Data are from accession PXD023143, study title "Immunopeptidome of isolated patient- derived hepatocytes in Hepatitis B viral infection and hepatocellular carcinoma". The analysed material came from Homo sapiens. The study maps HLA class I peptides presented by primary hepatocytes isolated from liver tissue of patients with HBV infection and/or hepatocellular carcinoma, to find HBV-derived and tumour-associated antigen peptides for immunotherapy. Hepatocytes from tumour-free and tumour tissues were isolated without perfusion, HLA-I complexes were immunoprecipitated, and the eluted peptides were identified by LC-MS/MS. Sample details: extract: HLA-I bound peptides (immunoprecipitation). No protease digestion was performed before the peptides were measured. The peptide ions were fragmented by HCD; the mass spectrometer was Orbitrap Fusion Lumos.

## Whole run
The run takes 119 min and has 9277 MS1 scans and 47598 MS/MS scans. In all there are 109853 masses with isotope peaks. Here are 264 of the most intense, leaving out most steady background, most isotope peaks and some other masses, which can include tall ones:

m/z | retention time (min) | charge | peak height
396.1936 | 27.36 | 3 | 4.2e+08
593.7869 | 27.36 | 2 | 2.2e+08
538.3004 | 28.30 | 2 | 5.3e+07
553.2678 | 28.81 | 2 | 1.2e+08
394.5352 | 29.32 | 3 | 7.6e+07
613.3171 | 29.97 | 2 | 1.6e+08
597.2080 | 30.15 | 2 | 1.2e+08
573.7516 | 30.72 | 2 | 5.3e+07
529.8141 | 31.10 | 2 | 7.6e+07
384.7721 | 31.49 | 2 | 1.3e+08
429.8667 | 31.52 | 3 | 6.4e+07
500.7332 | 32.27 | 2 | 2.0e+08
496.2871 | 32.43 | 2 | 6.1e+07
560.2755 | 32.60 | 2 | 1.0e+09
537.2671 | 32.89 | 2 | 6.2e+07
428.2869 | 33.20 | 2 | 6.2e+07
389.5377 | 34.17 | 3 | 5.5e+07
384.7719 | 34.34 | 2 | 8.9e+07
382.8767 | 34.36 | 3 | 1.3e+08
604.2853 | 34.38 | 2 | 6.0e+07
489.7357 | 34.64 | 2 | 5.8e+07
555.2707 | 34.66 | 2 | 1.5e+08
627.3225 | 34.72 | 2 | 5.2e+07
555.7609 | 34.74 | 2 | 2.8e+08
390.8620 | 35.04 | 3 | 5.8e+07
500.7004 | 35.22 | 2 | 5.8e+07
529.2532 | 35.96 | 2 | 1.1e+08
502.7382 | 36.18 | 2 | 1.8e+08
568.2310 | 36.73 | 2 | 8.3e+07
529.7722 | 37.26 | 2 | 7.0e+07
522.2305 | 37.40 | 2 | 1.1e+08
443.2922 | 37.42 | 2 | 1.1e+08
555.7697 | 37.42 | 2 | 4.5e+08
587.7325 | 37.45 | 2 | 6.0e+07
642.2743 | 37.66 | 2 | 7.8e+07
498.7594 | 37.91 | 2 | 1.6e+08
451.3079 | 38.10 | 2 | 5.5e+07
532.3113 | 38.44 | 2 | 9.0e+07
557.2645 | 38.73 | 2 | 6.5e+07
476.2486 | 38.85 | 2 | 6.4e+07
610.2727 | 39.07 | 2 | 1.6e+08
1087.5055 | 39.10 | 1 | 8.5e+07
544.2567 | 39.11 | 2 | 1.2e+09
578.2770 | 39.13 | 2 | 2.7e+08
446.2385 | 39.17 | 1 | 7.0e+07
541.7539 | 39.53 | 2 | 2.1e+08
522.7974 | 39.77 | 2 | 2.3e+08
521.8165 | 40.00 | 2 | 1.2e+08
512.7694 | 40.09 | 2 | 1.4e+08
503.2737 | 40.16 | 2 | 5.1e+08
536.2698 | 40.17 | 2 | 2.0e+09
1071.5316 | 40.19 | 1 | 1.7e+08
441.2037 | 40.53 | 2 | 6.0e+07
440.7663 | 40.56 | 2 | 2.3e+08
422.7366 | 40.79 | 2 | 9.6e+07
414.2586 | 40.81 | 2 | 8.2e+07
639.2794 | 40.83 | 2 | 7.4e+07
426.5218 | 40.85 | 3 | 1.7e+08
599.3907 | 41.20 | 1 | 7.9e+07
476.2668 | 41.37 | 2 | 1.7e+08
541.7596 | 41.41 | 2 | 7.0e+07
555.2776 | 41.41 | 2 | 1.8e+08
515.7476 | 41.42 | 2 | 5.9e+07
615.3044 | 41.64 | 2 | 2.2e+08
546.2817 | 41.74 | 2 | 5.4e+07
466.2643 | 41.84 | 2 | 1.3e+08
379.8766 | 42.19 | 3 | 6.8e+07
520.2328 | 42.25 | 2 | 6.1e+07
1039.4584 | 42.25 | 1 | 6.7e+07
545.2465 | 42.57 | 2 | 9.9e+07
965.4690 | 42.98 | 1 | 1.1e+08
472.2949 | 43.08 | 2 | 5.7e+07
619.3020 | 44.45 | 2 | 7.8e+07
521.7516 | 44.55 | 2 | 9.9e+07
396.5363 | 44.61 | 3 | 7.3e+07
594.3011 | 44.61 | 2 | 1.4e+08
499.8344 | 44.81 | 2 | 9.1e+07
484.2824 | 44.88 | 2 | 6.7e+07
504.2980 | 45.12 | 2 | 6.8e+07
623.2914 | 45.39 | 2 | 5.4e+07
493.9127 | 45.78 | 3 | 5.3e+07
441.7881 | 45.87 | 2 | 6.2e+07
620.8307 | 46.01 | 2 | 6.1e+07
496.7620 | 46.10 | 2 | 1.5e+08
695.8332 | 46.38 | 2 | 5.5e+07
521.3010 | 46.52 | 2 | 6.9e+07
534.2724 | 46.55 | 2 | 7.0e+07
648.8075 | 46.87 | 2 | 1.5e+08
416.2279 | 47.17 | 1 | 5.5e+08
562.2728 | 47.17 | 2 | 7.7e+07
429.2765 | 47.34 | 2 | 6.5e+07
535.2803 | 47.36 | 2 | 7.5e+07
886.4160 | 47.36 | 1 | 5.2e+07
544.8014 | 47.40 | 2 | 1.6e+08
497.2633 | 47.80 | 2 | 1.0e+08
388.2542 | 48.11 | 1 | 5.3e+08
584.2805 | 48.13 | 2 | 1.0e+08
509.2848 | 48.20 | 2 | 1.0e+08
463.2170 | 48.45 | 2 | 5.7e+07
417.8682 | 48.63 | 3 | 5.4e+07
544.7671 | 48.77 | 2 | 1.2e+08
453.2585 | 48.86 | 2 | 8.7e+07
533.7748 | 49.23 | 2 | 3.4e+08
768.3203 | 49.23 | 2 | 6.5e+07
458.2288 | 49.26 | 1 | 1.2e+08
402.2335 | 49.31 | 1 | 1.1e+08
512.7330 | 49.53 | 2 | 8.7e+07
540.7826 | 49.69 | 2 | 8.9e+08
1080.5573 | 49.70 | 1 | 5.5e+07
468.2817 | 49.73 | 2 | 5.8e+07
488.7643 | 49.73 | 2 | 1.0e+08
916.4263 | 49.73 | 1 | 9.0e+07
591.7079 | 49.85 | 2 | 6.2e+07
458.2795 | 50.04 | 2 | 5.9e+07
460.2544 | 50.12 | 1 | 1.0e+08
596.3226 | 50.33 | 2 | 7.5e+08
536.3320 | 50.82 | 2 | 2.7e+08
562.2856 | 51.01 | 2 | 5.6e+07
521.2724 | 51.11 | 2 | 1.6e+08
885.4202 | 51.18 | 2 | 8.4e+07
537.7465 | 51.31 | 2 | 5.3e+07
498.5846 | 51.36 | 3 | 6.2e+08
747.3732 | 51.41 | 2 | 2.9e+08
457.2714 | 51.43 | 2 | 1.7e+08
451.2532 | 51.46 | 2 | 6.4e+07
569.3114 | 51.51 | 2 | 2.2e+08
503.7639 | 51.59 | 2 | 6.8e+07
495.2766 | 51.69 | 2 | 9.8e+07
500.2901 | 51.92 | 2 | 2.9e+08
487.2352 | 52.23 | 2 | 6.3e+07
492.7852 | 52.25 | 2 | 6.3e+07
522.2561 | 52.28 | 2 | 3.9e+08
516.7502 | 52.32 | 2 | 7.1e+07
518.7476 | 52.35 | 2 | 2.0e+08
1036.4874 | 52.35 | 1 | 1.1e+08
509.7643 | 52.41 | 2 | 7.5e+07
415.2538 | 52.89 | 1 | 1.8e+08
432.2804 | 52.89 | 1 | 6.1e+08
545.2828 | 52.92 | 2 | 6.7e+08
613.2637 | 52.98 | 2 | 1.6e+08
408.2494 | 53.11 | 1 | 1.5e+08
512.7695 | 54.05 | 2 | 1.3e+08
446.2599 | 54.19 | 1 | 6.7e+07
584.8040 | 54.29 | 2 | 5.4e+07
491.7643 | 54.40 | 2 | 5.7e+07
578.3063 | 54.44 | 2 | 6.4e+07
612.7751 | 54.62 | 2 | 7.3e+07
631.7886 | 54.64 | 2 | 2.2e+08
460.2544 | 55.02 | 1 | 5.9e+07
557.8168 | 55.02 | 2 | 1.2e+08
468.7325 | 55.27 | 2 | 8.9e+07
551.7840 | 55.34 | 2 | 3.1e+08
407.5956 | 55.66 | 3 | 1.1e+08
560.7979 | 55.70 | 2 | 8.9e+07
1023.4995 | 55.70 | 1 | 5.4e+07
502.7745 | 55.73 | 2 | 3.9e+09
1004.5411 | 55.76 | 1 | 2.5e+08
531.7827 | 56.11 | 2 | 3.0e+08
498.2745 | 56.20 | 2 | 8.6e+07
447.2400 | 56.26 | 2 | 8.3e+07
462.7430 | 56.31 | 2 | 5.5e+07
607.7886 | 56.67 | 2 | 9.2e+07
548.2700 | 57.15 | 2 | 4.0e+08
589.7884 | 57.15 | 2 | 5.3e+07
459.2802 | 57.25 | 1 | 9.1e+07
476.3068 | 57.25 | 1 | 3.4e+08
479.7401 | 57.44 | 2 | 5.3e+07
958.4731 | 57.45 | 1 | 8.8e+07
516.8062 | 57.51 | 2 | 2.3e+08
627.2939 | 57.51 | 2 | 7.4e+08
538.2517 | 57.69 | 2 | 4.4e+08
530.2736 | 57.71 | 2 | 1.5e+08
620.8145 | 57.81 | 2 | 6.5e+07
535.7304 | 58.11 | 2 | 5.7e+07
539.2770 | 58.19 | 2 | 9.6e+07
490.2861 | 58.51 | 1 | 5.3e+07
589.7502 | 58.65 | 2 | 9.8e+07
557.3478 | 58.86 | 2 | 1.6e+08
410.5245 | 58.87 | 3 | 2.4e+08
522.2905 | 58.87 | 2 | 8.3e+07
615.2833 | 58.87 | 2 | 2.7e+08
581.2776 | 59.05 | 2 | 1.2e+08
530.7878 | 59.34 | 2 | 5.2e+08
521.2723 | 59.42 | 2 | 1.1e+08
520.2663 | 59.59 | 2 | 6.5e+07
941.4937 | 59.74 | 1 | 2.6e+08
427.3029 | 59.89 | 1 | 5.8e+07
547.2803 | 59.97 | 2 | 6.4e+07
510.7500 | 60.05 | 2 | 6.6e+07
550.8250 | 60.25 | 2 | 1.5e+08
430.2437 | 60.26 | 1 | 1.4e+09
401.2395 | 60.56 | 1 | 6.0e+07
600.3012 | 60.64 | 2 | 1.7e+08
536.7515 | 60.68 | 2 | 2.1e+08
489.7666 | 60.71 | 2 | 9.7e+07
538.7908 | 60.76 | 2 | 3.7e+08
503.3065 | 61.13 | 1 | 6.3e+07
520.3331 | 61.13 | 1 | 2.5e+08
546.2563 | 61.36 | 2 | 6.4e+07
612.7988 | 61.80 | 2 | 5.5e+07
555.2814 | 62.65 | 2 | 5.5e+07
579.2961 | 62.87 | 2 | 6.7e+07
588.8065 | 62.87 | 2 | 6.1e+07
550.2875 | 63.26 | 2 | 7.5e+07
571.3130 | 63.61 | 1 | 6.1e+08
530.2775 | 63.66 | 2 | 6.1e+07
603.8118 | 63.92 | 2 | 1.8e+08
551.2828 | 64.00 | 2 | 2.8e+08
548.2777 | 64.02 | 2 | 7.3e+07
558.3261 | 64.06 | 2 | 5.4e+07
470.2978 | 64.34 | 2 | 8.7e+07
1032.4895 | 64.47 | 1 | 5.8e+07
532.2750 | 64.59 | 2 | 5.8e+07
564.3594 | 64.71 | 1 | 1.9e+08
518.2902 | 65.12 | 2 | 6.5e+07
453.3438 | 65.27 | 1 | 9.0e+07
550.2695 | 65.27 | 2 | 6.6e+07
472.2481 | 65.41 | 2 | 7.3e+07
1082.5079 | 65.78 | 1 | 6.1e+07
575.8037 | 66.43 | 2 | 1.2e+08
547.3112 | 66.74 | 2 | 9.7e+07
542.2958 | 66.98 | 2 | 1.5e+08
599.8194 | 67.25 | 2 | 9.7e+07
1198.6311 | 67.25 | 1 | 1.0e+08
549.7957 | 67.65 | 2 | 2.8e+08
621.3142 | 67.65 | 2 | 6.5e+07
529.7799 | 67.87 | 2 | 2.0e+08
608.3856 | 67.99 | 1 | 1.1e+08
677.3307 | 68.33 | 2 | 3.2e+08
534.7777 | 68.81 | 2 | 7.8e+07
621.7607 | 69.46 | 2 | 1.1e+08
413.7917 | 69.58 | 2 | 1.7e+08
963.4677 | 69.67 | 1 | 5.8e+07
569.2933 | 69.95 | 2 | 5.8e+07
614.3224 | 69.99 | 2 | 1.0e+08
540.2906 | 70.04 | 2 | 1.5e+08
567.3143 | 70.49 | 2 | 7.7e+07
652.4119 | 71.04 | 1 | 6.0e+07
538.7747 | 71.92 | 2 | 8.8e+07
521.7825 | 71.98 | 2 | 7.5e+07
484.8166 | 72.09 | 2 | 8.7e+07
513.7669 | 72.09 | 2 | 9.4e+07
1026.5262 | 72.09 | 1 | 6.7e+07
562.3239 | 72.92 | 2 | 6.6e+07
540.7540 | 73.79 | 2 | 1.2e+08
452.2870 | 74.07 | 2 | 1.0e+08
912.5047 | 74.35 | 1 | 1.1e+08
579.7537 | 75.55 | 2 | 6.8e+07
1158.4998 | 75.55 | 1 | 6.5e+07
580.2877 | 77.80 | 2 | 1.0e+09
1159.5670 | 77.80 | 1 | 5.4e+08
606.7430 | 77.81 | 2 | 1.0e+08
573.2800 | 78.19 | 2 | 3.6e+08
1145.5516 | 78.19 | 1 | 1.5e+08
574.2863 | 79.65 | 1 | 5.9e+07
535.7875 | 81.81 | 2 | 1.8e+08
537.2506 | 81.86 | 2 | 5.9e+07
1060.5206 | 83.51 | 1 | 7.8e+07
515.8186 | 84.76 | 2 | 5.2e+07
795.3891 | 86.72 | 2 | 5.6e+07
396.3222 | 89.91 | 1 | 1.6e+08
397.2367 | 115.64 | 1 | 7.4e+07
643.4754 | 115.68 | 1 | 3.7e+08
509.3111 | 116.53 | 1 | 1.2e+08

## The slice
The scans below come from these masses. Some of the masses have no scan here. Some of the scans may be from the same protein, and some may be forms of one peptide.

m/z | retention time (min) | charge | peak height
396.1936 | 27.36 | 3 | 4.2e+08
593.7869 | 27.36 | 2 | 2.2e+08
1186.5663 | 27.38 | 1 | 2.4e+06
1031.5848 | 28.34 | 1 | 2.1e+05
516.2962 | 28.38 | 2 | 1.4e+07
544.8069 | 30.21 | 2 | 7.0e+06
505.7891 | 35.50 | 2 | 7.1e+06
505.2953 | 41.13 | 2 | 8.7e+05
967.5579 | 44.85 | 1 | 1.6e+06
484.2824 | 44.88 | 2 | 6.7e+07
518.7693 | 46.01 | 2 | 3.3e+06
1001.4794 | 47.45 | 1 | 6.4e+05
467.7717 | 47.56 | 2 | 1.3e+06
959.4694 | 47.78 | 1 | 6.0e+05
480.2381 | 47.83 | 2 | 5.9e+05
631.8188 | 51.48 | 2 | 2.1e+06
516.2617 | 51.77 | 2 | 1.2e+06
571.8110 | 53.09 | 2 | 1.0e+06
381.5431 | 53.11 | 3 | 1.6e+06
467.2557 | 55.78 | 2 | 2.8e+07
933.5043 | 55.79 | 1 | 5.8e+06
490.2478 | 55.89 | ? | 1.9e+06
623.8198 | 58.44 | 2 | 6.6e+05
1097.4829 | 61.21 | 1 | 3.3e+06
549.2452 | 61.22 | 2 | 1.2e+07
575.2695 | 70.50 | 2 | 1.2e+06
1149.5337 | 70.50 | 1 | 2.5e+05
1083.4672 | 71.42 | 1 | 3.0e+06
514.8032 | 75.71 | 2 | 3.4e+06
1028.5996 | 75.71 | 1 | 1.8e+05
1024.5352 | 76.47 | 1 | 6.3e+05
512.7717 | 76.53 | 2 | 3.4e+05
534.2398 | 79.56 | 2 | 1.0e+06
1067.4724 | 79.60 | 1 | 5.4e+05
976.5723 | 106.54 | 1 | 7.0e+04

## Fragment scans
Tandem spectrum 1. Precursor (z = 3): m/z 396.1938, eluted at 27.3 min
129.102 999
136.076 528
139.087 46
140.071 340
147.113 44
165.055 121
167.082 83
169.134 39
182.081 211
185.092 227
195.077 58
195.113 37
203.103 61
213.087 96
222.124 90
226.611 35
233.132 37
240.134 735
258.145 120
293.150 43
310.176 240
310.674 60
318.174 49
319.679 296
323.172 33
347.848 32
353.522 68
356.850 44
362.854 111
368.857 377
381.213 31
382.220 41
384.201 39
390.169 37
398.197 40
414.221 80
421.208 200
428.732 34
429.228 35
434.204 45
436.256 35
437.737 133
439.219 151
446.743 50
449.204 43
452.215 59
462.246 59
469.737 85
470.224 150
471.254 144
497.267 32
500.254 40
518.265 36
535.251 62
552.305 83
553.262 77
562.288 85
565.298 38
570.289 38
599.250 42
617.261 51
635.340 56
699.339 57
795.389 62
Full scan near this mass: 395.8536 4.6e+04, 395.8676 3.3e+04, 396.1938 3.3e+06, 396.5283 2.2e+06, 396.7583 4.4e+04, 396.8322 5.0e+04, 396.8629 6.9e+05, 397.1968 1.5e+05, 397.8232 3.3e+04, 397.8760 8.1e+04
Top candidate: ETEKM[Oxidation]IEKY
ID confidence: 99%
Explained peaks:
136.076  imm(Y)
182.081  y1
203.103  a2
213.087  b2-H2O
293.150  y2-NH3
310.176  y2
382.220  y6-CH4SO++
390.169  int. M[Oxidation]IE
414.221  y6++
421.208  y3-H2O
439.219  y3
469.737  y7-H2O++
470.224  b4-H2O
518.265  int. EKM[Oxidation]I
552.305  y4
617.261  b5-H2O
635.340  y5-CH4SO
699.339  y5

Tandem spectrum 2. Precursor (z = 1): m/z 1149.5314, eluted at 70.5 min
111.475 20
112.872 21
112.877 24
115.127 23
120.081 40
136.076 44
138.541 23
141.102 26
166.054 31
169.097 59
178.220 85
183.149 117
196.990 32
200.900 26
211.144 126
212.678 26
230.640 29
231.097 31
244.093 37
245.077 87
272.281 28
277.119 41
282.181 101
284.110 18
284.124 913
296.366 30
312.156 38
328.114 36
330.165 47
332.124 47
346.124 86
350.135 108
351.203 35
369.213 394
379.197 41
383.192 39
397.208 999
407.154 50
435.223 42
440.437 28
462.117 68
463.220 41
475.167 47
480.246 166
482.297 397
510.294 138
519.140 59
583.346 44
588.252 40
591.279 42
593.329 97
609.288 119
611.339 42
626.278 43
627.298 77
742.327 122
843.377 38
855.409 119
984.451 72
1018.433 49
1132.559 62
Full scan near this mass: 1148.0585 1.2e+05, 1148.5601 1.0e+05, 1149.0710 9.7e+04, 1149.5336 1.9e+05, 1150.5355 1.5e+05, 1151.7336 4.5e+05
Top candidate: LPADITEDEF
ID confidence: 99%
Explained peaks:
120.081  imm(F)
183.149  a2
211.144  b2
277.119  y2-H2O
282.181  b3
284.124  int. PAD
312.156  int. DIT-H2O
328.114  int. TED-H2O
330.165  int. DIT
346.124  int. TED
369.213  a4
397.208  b4
475.167  int. TEDE
482.297  a5
510.294  b5
583.346  a6
593.329  b6-H2O
611.339  b6
627.298  int. PADITE
855.409  b8
984.451  b9
1018.433  y9-H2O

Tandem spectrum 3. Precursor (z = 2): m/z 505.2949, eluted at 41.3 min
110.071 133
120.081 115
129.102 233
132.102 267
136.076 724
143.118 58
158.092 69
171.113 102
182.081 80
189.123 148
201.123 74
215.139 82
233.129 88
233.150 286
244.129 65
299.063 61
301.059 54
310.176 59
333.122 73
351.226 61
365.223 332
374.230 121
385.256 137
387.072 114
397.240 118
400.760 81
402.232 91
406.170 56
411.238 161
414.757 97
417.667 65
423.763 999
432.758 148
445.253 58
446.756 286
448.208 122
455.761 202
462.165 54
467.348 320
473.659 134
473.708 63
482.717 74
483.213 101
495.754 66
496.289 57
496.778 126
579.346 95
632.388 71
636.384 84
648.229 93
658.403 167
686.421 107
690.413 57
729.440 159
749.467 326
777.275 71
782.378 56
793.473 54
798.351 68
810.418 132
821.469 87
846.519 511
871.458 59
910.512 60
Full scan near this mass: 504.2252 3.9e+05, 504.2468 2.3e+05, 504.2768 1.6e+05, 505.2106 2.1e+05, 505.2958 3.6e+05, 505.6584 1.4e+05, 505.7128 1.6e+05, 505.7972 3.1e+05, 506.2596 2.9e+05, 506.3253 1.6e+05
Top candidate: YPLRKYAV
ID confidence: 99%
Explained peaks:
136.076  imm(Y)
171.113  y2-H2O
189.123  y2
233.129  a2
402.232  b6-H2O++
411.238  b6++
423.763  y7++
446.756  b7++
496.289  p-H2O++
496.778  p-NH3++
636.384  y5
658.403  b5
729.440  int. PLRKYA
749.467  y6
793.473  a6
821.469  b6
846.519  y7

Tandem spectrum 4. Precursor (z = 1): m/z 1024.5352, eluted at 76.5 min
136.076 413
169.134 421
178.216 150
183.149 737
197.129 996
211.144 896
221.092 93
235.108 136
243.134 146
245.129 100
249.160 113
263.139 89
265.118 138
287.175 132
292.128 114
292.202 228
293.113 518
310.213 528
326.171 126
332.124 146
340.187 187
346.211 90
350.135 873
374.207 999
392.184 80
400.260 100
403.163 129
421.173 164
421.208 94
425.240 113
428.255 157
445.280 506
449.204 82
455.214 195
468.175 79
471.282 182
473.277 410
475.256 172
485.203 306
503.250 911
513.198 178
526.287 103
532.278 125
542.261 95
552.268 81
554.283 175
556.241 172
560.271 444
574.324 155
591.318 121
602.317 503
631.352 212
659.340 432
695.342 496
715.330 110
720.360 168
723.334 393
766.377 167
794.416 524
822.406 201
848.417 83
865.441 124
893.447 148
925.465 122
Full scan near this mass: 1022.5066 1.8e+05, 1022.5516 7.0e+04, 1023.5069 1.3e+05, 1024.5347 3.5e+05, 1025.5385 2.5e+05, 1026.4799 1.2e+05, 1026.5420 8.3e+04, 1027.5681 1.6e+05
Top candidate: VPIYEGYAL
ID confidence: 99%
Explained peaks:
136.076  imm(Y)
169.134  a2
197.129  b2
292.128  int. GYA
310.213  b3
332.124  int. YEG-H2O
350.135  int. YEG
374.207  int. PIY
421.173  int. EGYA
445.280  a4
473.277  b4
503.250  int. PIYE
513.198  int. YEGY
552.268  y5
560.271  int. PIYEG
574.324  a5
602.317  b5
659.340  b6
715.330  y6
723.334  int. PIYEGY
822.406  b7
865.441  a8
893.447  b8
925.465  y8

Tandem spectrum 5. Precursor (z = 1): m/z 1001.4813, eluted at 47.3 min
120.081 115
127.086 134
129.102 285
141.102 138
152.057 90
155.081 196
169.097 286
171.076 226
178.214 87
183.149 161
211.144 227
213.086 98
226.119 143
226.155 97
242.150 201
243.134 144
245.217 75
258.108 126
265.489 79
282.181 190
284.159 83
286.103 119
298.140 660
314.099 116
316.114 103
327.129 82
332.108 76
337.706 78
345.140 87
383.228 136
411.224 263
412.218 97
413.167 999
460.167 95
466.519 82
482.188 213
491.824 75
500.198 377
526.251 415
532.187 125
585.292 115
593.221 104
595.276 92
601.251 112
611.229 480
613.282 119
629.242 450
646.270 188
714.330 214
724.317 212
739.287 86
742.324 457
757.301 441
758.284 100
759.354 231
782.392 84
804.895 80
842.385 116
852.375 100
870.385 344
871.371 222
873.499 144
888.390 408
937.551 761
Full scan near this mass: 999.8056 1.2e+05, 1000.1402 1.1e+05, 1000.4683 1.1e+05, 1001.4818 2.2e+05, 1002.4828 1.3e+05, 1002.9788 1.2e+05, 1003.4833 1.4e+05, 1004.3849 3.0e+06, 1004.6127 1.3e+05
Top candidate: IPAEDSEQL
ID confidence: 99%
Explained peaks:
183.149  a2
211.144  b2
242.150  y2-H2O
282.181  b3
298.140  int. PAE
314.099  int. EDS-H2O
316.114  int. AED
327.129  int. SEQ-H2O
332.108  int. EDS
345.140  int. SEQ
383.228  a4
411.224  b4
413.167  int. PAED
460.167  int. DSEQ
500.198  int. PAEDS
526.251  b5
585.292  a6
595.276  b6-H2O
613.282  b6
629.242  int. PAEDSE
714.330  a7
724.317  b7-H2O
742.324  b7
842.385  a8
852.375  b8-H2O
870.385  b8
871.371  y8-NH3
888.390  y8

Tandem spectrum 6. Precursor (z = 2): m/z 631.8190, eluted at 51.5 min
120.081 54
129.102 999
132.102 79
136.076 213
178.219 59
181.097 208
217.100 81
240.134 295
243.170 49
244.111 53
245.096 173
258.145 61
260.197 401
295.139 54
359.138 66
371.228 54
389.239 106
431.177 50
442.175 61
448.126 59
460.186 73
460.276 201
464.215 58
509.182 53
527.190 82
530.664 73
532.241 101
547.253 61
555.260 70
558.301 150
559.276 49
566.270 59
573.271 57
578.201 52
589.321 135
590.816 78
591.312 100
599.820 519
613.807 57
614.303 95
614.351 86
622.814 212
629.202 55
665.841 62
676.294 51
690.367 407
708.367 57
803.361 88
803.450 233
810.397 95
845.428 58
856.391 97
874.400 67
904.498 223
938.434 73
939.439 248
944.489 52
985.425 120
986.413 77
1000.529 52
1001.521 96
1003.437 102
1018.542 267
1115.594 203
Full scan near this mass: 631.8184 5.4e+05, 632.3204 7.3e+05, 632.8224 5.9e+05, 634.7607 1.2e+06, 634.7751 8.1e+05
Top candidate: M[Oxidation]PNTLTEAEKL
ID confidence: 99%
Explained peaks:
132.102  y1
181.097  b2-CH4SO
217.100  a2
240.134  int. EK-H2O
243.170  y2-NH3
245.096  b2
258.145  int. EK
260.197  y2
295.139  b3-CH4SO
359.138  b3
371.228  y3-H2O
389.239  y3
431.177  int. TEAE
442.175  b4-H2O
460.186  b4
460.276  y4
555.260  b5-H2O
558.301  y10++
566.270  b10++
573.271  b5
589.321  y5
599.820  p-CH4SO++
622.814  p-H2O++
690.367  y6
803.361  b7
803.450  y7
810.397  b8-CH4SO
856.391  b8-H2O
874.400  b8
904.498  y8
939.439  b9-CH4SO
985.425  b9-H2O
986.413  b9-NH3
1000.529  y9-H2O
1001.521  y9-NH3
1003.437  b9
1018.542  y9
1115.594  y10

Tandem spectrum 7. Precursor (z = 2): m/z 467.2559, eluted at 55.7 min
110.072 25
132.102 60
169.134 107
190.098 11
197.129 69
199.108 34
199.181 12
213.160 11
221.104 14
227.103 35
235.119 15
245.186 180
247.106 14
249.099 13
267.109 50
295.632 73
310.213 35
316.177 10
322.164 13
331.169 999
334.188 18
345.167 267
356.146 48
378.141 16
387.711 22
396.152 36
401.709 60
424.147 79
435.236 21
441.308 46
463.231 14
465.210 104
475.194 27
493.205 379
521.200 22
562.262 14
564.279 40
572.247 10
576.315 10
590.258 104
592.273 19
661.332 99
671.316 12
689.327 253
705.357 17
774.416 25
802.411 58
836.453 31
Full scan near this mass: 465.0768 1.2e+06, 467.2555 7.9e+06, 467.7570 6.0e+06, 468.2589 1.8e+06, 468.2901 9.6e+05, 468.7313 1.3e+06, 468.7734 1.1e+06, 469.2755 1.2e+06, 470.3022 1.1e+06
Top candidate: PEEHPVLL
ID confidence: 99%
Explained peaks:
110.072  imm(H)
132.102  y1
169.134  int. PV-CO
197.129  int. PV
199.108  a2
213.160  int. VL
227.103  b2
235.119  int. HP
245.186  y2
247.106  b4++
249.099  int. EH-H2O
267.109  int. EH
295.632  b5++
310.213  int. PVL
334.188  int. HPV
345.167  b6++
356.146  b3
378.141  int. EEH-H2O
396.152  int. EEH
401.709  b7++
441.308  y4
463.231  int. EHPV
465.210  a4
475.194  b4-H2O
493.205  b4
562.262  a5
572.247  b5-H2O
590.258  b5
661.332  a6
671.316  b6-H2O
689.327  b6
774.416  a7
802.411  b7
836.453  y7

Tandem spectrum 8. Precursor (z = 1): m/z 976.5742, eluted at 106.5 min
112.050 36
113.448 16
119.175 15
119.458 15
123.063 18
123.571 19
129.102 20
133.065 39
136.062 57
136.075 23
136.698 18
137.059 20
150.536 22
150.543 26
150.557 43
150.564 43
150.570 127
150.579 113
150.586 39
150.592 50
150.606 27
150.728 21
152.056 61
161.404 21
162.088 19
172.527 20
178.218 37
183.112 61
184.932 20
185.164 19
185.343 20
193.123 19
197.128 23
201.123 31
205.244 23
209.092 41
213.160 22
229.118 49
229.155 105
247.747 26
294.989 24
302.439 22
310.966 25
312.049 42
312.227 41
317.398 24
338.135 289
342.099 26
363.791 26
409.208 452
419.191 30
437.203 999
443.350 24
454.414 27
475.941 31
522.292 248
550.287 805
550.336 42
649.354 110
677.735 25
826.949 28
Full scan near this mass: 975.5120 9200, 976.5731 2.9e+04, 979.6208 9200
Top candidate: [Gln->pyro-Glu]-QPEVIVVPL
ID confidence: 99%
Explained peaks:
185.164  int. VI-CO
197.128  int. VP
201.123  int. EV-CO
209.092  b2
213.160  int. VI
229.118  int. EV
229.155  y2
312.227  int. VIV
338.135  b3
409.208  a4
419.191  b4-H2O
437.203  b4
522.292  a5
550.287  b5
649.354  b6

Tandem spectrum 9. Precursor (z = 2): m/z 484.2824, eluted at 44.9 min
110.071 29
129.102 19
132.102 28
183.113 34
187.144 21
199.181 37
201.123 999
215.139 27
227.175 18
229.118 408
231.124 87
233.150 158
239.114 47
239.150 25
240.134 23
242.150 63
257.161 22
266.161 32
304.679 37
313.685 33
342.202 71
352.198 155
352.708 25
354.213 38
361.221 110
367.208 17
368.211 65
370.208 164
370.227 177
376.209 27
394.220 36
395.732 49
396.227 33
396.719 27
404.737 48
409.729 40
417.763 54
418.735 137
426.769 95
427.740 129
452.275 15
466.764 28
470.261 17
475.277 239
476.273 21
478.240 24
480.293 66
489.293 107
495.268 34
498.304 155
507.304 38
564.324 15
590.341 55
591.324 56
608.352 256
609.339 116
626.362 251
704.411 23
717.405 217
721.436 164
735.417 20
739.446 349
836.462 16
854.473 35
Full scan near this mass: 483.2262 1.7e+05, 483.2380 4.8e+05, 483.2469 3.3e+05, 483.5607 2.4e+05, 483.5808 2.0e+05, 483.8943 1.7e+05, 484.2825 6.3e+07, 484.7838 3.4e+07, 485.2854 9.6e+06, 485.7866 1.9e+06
Top candidate: DLLQKHTL
ID confidence: 99%
Explained peaks:
110.071  imm(H)
132.102  y1
199.181  int. LL-CO
201.123  a2
215.139  y2-H2O
227.175  int. LL
229.118  b2
233.150  y2
239.114  int. HT
242.150  int. LQ
257.161  int. QK
266.161  int. KH
304.679  y5-H2O++
313.685  y5++
342.202  b3
352.198  y3-H2O
361.221  y6-H2O++
367.208  int. KHT
368.211  b6++
370.208  y3
370.227  y6++
394.220  int. QKH
409.729  b7-H2O++
417.763  y7-H2O++
418.735  b7++
426.769  y7++
470.261  b4
475.277  p-H2O++
480.293  y4-H2O
495.268  int. QKHT
498.304  y4
507.304  int. LQKH
608.352  y5-H2O
609.339  y5-NH3
626.362  y5
717.405  b6-H2O
721.436  y6-H2O
735.417  b6
739.446  y6
836.462  b7

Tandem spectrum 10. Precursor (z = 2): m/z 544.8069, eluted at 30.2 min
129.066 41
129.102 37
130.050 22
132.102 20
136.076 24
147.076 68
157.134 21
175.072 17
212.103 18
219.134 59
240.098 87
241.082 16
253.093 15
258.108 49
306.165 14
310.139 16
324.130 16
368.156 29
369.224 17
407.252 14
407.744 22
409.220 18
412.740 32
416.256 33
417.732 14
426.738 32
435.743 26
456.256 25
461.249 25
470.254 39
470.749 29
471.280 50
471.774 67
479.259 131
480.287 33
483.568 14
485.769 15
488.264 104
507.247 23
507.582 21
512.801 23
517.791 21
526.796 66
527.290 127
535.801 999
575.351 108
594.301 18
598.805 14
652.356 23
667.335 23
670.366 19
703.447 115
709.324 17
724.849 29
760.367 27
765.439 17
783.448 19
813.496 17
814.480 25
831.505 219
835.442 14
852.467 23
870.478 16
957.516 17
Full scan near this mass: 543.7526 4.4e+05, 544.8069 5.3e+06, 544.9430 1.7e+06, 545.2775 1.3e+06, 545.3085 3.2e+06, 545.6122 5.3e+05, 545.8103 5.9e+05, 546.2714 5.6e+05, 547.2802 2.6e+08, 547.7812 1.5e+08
Top candidate: EQQKRLSSL
ID confidence: 99%
Explained peaks:
132.102  y1
147.076  int. SS-CO
175.072  int. SS
219.134  y2
240.098  b2-H2O
241.082  b2-NH3
258.108  b2
306.165  y3
368.156  b3-H2O
407.252  y7-H2O++
407.744  y7-NH3++
416.256  y7++
426.738  b7-H2O++
435.743  b7++
470.254  b8-H2O++
470.749  b8-NH3++
471.280  y8-H2O++
471.774  y8-NH3++
479.259  b8++
480.287  y8++
535.801  p-H2O++
575.351  y5
652.356  b5-H2O
670.366  b5
703.447  y6
765.439  b6-H2O
783.448  b6
813.496  y7-H2O
814.480  y7-NH3
831.505  y7
852.467  b7-H2O
870.478  b7
957.516  b8

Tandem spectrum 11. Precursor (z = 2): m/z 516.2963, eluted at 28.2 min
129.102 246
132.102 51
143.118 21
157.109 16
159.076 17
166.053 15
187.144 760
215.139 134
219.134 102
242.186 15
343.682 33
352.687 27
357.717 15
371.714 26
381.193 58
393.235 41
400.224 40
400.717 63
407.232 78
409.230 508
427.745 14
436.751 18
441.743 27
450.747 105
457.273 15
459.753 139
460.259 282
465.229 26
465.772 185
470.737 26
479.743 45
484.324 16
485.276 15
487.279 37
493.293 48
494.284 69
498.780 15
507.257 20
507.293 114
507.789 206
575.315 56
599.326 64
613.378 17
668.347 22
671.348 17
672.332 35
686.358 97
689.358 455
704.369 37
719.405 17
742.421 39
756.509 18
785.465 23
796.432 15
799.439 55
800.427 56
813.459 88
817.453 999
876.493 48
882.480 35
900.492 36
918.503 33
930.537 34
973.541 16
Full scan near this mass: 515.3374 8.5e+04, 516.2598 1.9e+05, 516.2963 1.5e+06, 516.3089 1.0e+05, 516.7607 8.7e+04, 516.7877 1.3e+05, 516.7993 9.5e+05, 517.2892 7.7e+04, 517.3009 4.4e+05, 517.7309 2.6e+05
Top candidate: TLKNREASL
ID confidence: 99%
Explained peaks:
132.102  y1
159.076  int. AS
187.144  a2
215.139  b2
219.134  y2
242.186  int. LK
371.714  b6++
400.224  y7-H2O++
400.717  y7-NH3++
407.232  b7++
409.230  y7++
441.743  b8-H2O++
450.747  b8++
457.273  b4
465.772  y8++
507.293  p-H2O++
575.315  y5
613.378  b5
671.348  y6-H2O
672.332  y6-NH3
689.358  y6
742.421  b6
785.465  a7
796.432  b7-NH3
799.439  y7-H2O
800.427  y7-NH3
813.459  b7
817.453  y7
882.480  b8-H2O
900.492  b8
930.537  y8

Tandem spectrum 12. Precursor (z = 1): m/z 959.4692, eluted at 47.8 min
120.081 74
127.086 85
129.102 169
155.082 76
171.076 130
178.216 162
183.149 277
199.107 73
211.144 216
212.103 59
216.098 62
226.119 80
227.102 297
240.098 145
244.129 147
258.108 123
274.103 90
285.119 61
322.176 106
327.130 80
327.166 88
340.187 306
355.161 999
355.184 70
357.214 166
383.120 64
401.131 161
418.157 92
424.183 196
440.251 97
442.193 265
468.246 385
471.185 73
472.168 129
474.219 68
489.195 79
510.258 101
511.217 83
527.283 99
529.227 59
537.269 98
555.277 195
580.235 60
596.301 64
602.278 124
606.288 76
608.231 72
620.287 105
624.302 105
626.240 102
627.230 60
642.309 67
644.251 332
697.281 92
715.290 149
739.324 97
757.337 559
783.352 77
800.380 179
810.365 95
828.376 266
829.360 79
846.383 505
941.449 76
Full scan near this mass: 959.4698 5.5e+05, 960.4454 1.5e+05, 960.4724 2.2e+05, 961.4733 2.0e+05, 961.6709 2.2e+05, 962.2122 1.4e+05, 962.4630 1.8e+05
Top candidate: LPEQSSDAL
ID confidence: 99%
Explained peaks:
183.149  a2
211.144  b2
274.103  int. SDA
340.187  b3
355.161  int. PEQ
418.157  int. QSSD
440.251  a4
442.193  int. PEQS
468.246  b4
474.219  y5-H2O
527.283  a5
529.227  int. PEQSS
537.269  b5-H2O
555.277  b5
602.278  y6-H2O
620.287  y6
624.302  b6-H2O
642.309  b6
644.251  int. PEQSSD
739.324  b7-H2O
757.337  b7
800.380  a8
810.365  b8-H2O
828.376  b8
829.360  y8-NH3
846.383  y8
941.449  p-H2O

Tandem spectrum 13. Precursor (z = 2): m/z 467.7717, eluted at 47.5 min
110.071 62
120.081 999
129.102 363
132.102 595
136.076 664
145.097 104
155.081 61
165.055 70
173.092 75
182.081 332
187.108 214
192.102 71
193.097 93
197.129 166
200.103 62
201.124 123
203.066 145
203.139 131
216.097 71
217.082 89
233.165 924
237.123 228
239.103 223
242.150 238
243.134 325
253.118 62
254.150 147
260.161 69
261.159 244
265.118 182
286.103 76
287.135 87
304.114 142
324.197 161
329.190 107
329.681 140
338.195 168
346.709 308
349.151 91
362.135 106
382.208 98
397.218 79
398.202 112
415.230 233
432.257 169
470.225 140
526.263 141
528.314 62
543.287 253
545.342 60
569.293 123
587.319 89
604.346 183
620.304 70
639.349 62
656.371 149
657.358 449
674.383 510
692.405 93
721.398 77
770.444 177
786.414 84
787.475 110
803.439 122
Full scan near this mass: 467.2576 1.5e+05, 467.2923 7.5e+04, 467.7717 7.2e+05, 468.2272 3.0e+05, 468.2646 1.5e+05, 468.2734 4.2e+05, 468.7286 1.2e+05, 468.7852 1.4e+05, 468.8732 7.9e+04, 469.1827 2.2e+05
Top candidate: FLKTNAQL
ID confidence: 85%
Explained peaks:
120.081  imm(F)
132.102  y1
200.103  int. AQ
216.097  int. TN
233.165  a2
242.150  y2-H2O
243.134  y2-NH3
260.161  y2
261.159  b2
287.135  int. TNA
329.190  b6-H2O++
329.681  b6-NH3++
338.195  b6++
415.230  int. KTNA
587.319  b5-NH3
604.346  b5
656.371  y6-H2O
657.358  y6-NH3
674.383  y6
770.444  y7-NH3
786.414  b7-NH3
787.475  y7
803.439  b7

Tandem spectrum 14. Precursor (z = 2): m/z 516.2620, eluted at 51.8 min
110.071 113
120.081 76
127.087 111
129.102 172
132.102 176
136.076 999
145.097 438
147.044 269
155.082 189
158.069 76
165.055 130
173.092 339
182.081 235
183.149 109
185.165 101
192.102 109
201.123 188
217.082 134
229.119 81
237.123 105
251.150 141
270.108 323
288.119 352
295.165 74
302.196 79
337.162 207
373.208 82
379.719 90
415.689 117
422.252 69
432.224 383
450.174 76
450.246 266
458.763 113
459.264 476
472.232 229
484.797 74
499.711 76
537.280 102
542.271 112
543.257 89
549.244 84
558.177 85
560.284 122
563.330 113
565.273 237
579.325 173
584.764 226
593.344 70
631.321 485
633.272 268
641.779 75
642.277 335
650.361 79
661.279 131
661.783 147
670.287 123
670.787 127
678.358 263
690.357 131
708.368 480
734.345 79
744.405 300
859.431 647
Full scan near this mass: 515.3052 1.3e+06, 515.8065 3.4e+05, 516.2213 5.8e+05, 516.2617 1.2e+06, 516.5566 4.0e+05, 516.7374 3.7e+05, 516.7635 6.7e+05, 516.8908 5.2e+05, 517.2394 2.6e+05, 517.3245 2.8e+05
Top candidate: ATDLAQHLY
ID confidence: 99%
Explained peaks:
110.071  imm(H)
136.076  imm(Y)
145.097  a2
155.082  b2-H2O
173.092  b2
182.081  y1
201.123  int. DL-CO
217.082  int. TD
229.119  int. DL
251.150  int. HL
270.108  b3-H2O
288.119  b3
295.165  y2
337.162  int. AQH
432.224  y3
450.246  int. LAQH
542.271  y4-H2O
543.257  y4-NH3
560.284  y4
631.321  y5
744.405  y6
859.431  y7

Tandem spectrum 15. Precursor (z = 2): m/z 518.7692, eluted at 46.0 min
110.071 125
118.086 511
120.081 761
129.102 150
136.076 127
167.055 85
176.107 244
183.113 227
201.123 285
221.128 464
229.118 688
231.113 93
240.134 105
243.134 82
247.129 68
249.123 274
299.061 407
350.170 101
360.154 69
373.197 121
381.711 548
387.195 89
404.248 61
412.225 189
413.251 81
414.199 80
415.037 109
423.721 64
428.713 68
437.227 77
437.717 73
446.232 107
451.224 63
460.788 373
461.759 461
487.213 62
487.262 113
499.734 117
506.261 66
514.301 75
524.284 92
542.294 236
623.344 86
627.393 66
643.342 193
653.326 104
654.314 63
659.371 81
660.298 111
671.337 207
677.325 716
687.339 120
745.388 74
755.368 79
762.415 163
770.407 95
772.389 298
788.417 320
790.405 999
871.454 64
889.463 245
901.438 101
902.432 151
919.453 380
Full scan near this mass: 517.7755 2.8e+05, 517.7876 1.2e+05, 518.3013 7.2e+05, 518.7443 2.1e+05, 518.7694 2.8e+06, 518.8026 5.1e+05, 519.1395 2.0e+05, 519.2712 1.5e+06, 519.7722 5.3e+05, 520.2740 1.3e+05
Top candidate: FTEKGNLEV
ID confidence: 99%
Explained peaks:
118.086  y1
120.081  imm(F)
221.128  a2
229.118  y2-H2O
231.113  b2-H2O
243.134  int. LE
247.129  y2
249.123  b2
350.170  a3
360.154  b3-H2O
387.195  b7-NH3++
413.251  int. KGNL
414.199  int. GNLE
451.224  b8-H2O++
506.261  b4
659.371  y6
660.298  b6-NH3
677.325  b6
762.415  a7
770.407  y7-H2O
788.417  y7
790.405  b7
871.454  y8-H2O
889.463  y8
901.438  b8-H2O
902.432  b8-NH3
919.453  b8

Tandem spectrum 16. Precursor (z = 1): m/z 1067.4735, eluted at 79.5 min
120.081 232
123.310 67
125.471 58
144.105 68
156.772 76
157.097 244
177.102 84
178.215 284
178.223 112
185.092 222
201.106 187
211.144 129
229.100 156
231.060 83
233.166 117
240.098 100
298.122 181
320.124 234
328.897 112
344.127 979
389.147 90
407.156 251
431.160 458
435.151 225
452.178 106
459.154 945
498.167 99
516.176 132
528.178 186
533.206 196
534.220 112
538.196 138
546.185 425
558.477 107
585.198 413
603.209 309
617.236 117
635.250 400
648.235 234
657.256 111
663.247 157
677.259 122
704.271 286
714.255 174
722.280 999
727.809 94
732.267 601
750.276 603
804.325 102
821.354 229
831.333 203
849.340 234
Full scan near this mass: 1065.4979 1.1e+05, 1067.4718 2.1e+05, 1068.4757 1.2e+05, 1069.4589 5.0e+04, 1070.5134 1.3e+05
Top candidate: SPMDDGFVSL
ID confidence: 99%
Explained peaks:
120.081  imm(F)
157.097  a2
185.092  b2
320.124  int. DGF
344.127  int. PMD
431.160  b4
435.151  int. DDGF
459.154  int. PMDD
516.176  int. PMDDG
528.178  b5-H2O
546.185  b5
585.198  b6-H2O
603.209  b6
663.247  int. PMDDGF
722.280  a7
732.267  b7-H2O
750.276  b7
821.354  a8
831.333  b8-H2O
849.340  b8

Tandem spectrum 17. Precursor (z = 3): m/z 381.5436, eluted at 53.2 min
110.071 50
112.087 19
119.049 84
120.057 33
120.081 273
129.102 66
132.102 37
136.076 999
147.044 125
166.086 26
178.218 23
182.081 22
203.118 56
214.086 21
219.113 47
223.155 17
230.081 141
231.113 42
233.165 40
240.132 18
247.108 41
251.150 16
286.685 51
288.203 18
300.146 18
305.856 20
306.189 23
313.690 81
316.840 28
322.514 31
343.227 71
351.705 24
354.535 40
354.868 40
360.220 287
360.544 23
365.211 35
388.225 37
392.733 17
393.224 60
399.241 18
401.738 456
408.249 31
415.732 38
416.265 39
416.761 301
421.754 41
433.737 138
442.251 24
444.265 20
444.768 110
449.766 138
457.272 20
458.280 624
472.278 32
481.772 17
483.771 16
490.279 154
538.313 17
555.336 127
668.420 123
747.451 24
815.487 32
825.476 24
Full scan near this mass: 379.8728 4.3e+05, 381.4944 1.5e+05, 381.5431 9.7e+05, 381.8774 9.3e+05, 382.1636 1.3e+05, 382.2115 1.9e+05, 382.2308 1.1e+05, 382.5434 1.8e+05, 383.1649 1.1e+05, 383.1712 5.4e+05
Top candidate: YM[Oxidation]FLRQRL
ID confidence: 99%
Explained peaks:
112.087  imm(R-NH3)
120.081  imm(F)
132.102  y1
136.076  imm(Y)
247.108  b2-CH4SO
286.685  y4++
288.203  y2
343.227  y5++
408.249  y6-NH3++
416.265  y3
416.761  y6++
458.280  y7-CH4SO++
490.279  y7++
555.336  y4-NH3
668.420  y5-NH3
815.487  y6-NH3

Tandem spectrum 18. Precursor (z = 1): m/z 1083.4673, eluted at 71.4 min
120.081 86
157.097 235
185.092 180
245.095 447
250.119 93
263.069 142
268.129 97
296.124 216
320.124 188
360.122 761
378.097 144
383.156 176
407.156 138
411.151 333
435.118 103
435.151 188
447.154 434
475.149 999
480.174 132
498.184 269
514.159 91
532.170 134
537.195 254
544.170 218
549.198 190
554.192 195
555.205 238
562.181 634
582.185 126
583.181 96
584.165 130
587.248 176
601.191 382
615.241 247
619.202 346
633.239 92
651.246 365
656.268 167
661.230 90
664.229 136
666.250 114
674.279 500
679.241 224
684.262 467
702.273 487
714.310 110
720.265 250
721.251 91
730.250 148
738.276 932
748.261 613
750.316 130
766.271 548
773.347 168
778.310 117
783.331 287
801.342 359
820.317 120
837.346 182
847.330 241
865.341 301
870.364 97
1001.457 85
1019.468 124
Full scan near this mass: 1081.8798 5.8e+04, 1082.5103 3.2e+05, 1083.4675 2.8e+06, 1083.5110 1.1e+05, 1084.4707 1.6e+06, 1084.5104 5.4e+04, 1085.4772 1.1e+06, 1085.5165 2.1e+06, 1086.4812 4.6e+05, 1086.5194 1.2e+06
Against scan 16, the neutral mass is about 15.99 Da heavier. The peaks in common include scan 16's b2. Moved by the same mass: scan 16's b4 to 447.154, b5 to 562.181, b6 to 619.202, b7 to 766.271, b8 to 865.341.
Top candidate: SPM[Oxidation]DDGFVSL
ID confidence: 99%
Explained peaks:
120.081  imm(F)
157.097  a2
185.092  b2
268.129  b3-CH4SO
320.124  int. DGF
360.122  int. PM[Oxidation]D
378.097  int. M[Oxidation]DD
383.156  b4-CH4SO
435.118  int. M[Oxidation]DDG
435.151  int. DDGF
447.154  b4
475.149  int. PM[Oxidation]DD
498.184  b5-CH4SO
532.170  int. PM[Oxidation]DDG
544.170  b5-H2O
555.205  b6-CH4SO
562.181  b5
601.191  b6-H2O
619.202  b6
679.241  int. PM[Oxidation]DDGF
702.273  b7-CH4SO
738.276  a7
748.261  b7-H2O
766.271  b7
801.342  b8-CH4SO
837.346  a8
847.330  b8-H2O
865.341  b8
1019.468  p-CH4SO

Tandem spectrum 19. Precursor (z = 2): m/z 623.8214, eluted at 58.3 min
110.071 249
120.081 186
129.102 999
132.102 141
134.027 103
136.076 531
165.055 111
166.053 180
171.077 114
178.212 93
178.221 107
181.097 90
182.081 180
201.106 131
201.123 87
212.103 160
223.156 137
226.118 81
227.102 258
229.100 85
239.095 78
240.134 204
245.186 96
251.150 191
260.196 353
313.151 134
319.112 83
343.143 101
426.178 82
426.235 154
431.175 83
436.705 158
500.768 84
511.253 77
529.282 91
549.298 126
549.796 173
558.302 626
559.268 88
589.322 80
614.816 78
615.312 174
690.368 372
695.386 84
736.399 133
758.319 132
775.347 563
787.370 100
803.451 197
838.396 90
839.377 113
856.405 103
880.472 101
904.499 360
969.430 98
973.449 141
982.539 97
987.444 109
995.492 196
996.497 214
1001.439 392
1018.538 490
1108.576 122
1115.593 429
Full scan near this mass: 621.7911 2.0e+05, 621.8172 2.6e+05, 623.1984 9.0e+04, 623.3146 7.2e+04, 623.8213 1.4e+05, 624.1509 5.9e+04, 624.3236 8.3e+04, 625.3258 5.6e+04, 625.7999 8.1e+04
Compared with scan 6, the neutral mass is about 16.00 Da lighter. Recurring here: that scan's y2, y5, y6, y7, y8, y9, y10 and y10++. Shifted by that mass: scan 6's b2 to 229.100, b3 to 343.143, b7 to 787.370, b9 to 987.444.
Top candidate: MPNTLTEAEKL
ID confidence: 99%
Explained peaks:
132.102  y1
201.106  a2
229.100  b2
260.196  y2
313.151  int. PNT
343.143  b3
426.178  b4-H2O
426.235  int. PNTL
431.175  int. TEAE
500.768  y9-H2O++
549.298  y10-H2O++
549.796  y10-H2O++ M+1
558.302  y10++
589.322  y5
614.816  p-H2O++
615.312  p-NH3++
690.368  y6
787.370  b7
803.451  y7
904.499  y8
969.430  b9-H2O
987.444  b9
1018.538  y9
1115.593  y10

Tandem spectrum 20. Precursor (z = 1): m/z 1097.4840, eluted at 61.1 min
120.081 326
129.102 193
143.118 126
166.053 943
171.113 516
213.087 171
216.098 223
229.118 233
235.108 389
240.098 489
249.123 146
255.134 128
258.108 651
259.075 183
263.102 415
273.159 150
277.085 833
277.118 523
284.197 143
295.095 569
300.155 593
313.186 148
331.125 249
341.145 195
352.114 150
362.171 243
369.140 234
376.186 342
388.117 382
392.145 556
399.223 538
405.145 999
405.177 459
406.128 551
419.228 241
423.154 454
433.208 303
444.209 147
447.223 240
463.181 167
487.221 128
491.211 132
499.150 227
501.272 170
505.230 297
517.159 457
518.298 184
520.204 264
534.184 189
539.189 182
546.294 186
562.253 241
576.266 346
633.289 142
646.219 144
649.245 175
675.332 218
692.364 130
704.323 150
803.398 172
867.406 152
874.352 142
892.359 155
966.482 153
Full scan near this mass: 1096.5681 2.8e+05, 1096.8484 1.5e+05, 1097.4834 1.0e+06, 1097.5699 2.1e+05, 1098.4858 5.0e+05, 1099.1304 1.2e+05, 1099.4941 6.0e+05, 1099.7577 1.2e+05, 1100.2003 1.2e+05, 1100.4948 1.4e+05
Top candidate: VALDFEQEM[Oxidation]
ID confidence: 99%
Explained peaks:
120.081  imm(F)
143.118  a2
166.053  y1
171.113  b2
277.085  y2-H2O
284.197  b3
295.095  y2
300.155  int. ALD
376.186  int. LDF
392.145  int. DFE
399.223  b4
405.145  y3-H2O
405.177  int. FEQ
423.154  y3
447.223  int. ALDF
505.230  int. LDFE
518.298  a5
520.204  int. DFEQ
534.184  y4-H2O
546.294  b5
675.332  b6
803.398  b7

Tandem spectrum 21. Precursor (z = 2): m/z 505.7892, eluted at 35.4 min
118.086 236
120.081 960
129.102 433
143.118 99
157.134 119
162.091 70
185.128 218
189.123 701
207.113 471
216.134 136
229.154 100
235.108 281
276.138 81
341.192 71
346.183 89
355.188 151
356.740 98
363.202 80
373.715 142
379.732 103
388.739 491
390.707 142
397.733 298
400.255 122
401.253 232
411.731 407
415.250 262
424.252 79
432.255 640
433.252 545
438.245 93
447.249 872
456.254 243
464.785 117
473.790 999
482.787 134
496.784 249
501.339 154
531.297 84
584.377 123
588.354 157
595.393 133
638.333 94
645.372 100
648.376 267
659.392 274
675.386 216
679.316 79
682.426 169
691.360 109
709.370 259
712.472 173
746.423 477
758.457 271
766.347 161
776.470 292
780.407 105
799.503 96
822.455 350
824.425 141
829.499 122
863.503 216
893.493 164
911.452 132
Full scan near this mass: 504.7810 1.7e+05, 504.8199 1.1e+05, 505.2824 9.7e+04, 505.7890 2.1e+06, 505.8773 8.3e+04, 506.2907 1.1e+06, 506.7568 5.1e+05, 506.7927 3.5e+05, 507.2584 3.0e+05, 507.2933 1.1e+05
Top candidate: FSKM[Oxidation]KALAV
ID confidence: 99%
Explained peaks:
118.086  y1
120.081  imm(F)
157.134  int. AL-CO
185.128  int. AL
189.123  y2
207.113  a2
216.134  int. SK
235.108  b2
276.138  int. KM[Oxidation]
346.183  b6-H2O++
355.188  b6++
356.740  y7-CH4SO++
363.202  b3
388.739  y7++
400.255  y8-CH4SO++
411.731  b7++
432.255  y8++
438.245  b8-H2O++
447.249  b8++
473.790  p-CH4SO++
496.784  p-H2O++
501.339  y5
584.377  y6-CH4SO
638.333  b5
645.372  b6-CH4SO
648.376  y6
691.360  b6-H2O
709.370  b6
712.472  y7-CH4SO
758.457  b7-CH4SO
776.470  y7
799.503  y8-CH4SO
822.455  b7
863.503  y8
893.493  b8

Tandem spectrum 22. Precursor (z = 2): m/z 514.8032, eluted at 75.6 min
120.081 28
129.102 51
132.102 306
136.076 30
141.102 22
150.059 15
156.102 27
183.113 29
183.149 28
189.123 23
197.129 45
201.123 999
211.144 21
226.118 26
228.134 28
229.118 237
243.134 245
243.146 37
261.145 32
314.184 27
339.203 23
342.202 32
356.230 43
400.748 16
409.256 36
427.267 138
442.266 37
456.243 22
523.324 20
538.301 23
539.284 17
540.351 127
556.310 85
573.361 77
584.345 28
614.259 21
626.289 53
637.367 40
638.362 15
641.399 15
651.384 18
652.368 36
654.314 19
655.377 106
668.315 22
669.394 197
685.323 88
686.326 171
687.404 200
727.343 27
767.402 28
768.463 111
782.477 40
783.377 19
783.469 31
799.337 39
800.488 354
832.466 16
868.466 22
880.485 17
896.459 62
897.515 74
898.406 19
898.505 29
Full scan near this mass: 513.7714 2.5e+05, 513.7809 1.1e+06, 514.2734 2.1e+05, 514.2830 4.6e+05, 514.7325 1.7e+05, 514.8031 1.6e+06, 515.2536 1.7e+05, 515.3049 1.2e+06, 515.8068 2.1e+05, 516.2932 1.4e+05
Top candidate: DILNKALEL
ID confidence: 99%
Explained peaks:
132.102  y1
201.123  a2
228.134  int. LN
229.118  b2
243.134  y2-H2O
243.146  int. NK
261.145  y2
314.184  int. NKA
342.202  b3
356.230  int. LNK
400.748  y7++
427.267  int. LNKA
442.266  int. KALE
456.243  b4
573.361  y5
584.345  b5
637.367  b6-H2O
655.377  b6
669.394  y6-H2O
687.404  y6
768.463  b7
782.477  y7-H2O
783.469  y7-NH3
800.488  y7
880.485  b8-NH3

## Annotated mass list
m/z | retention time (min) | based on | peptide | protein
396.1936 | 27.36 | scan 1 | ETEKM[Oxidation]IEKY | SPTBN1 (or a close relative)
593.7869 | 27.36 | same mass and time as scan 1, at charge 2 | ETEKM[Oxidation]IEKY | SPTBN1 (or a close relative)
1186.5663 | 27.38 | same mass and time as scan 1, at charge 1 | ETEKM[Oxidation]IEKY | SPTBN1 (or a close relative)
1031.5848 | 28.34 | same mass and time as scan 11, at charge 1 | TLKNREASL | SPTBN1
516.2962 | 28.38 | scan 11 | TLKNREASL | SPTBN1
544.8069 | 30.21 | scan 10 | EQQKRLSSL | SORBS1
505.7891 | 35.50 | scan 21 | FSKM[Oxidation]KALAV | SPTBN1 (or a close relative)
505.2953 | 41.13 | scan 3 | YPLRKYAV | RPL35
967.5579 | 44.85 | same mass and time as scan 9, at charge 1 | DLLQKHTL | SPTBN1
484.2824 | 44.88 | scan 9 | DLLQKHTL | SPTBN1
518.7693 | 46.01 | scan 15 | FTEKGNLEV | SPTBN1 (or a close relative)
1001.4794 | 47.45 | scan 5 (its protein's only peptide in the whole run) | IPAEDSEQL | ITGAL (rests on one peptide)
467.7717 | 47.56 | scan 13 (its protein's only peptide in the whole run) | FLKTNAQL | UVRAG (rests on one peptide)
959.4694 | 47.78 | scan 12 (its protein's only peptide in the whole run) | LPEQSSDAL | TNFSF13 (rests on one peptide)
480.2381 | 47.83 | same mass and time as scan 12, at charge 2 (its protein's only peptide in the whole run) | LPEQSSDAL | TNFSF13 (rests on one peptide)
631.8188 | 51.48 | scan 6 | M[Oxidation]PNTLTEAEKL | SPTBN1
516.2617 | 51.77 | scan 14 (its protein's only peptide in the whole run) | ATDLAQHLY | CCDC141 (rests on one peptide)
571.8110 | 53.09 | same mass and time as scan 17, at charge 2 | YM[Oxidation]FLRQRL | SPTBN1
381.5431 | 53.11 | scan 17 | YM[Oxidation]FLRQRL | SPTBN1
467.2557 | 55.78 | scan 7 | PEEHPVLL | ACTB (or a close relative)
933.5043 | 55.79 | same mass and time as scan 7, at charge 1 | PEEHPVLL | ACTB (or a close relative)
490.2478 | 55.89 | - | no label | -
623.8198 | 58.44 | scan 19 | MPNTLTEAEKL | SPTBN1
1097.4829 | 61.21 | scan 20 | VALDFEQEM[Oxidation] | ACTB (or a close relative)
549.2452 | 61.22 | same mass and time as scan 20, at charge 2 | VALDFEQEM[Oxidation] | ACTB (or a close relative)
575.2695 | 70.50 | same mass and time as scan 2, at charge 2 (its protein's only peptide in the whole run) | LPADITEDEF | SFPQ (rests on one peptide)
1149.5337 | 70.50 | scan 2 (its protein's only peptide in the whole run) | LPADITEDEF | SFPQ (rests on one peptide)
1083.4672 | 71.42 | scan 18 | SPM[Oxidation]DDGFVSL | FNTA
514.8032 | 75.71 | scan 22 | DILNKALEL | FNTA
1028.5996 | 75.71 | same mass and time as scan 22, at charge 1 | DILNKALEL | FNTA
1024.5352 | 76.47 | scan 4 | VPIYEGYAL | ACTB (or a close relative)
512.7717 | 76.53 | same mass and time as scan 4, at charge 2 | VPIYEGYAL | ACTB (or a close relative)
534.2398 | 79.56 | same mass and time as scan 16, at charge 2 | SPMDDGFVSL | FNTA
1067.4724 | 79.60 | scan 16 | SPMDDGFVSL | FNTA
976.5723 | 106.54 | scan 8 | [Gln->pyro-Glu]-QPEVIVVPL | SORBS1

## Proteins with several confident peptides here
- Scans 1, 6, 9, 11, 15, 17, 19 and 21: 7 peptides of Spectrin beta chain, non-erythrocytic 1 (SPTBN1, Q01082). These scans cover residues 277-285, 299-307, 356-364, 565-572, 1050-1058, 1090-1100 and 1137-1144 of its 2364 residues. 3 of the peptides could also come from a close relative.
- Scans 4, 7 and 20: 3 peptides of Actin, cytoplasmic 1 (ACTB, P60709). These scans cover residues 98-105, 163-171 and 219-227 of its 375 residues. Each could also come from a close relative.
- Scans 8 and 10: 2 peptides of Sorbin and SH3 domain-containing protein 1 (SORBS1, Q9BX66). These scans cover residues 156-164 and 319-327 of its 1292 residues.
- Scans 16, 18 and 22: 2 peptides of Protein farnesyltransferase/geranylgeranyltransferase type-1 subunit alpha (FNTA, P49354). These scans cover residues 49-58 and 332-340 of its 379 residues.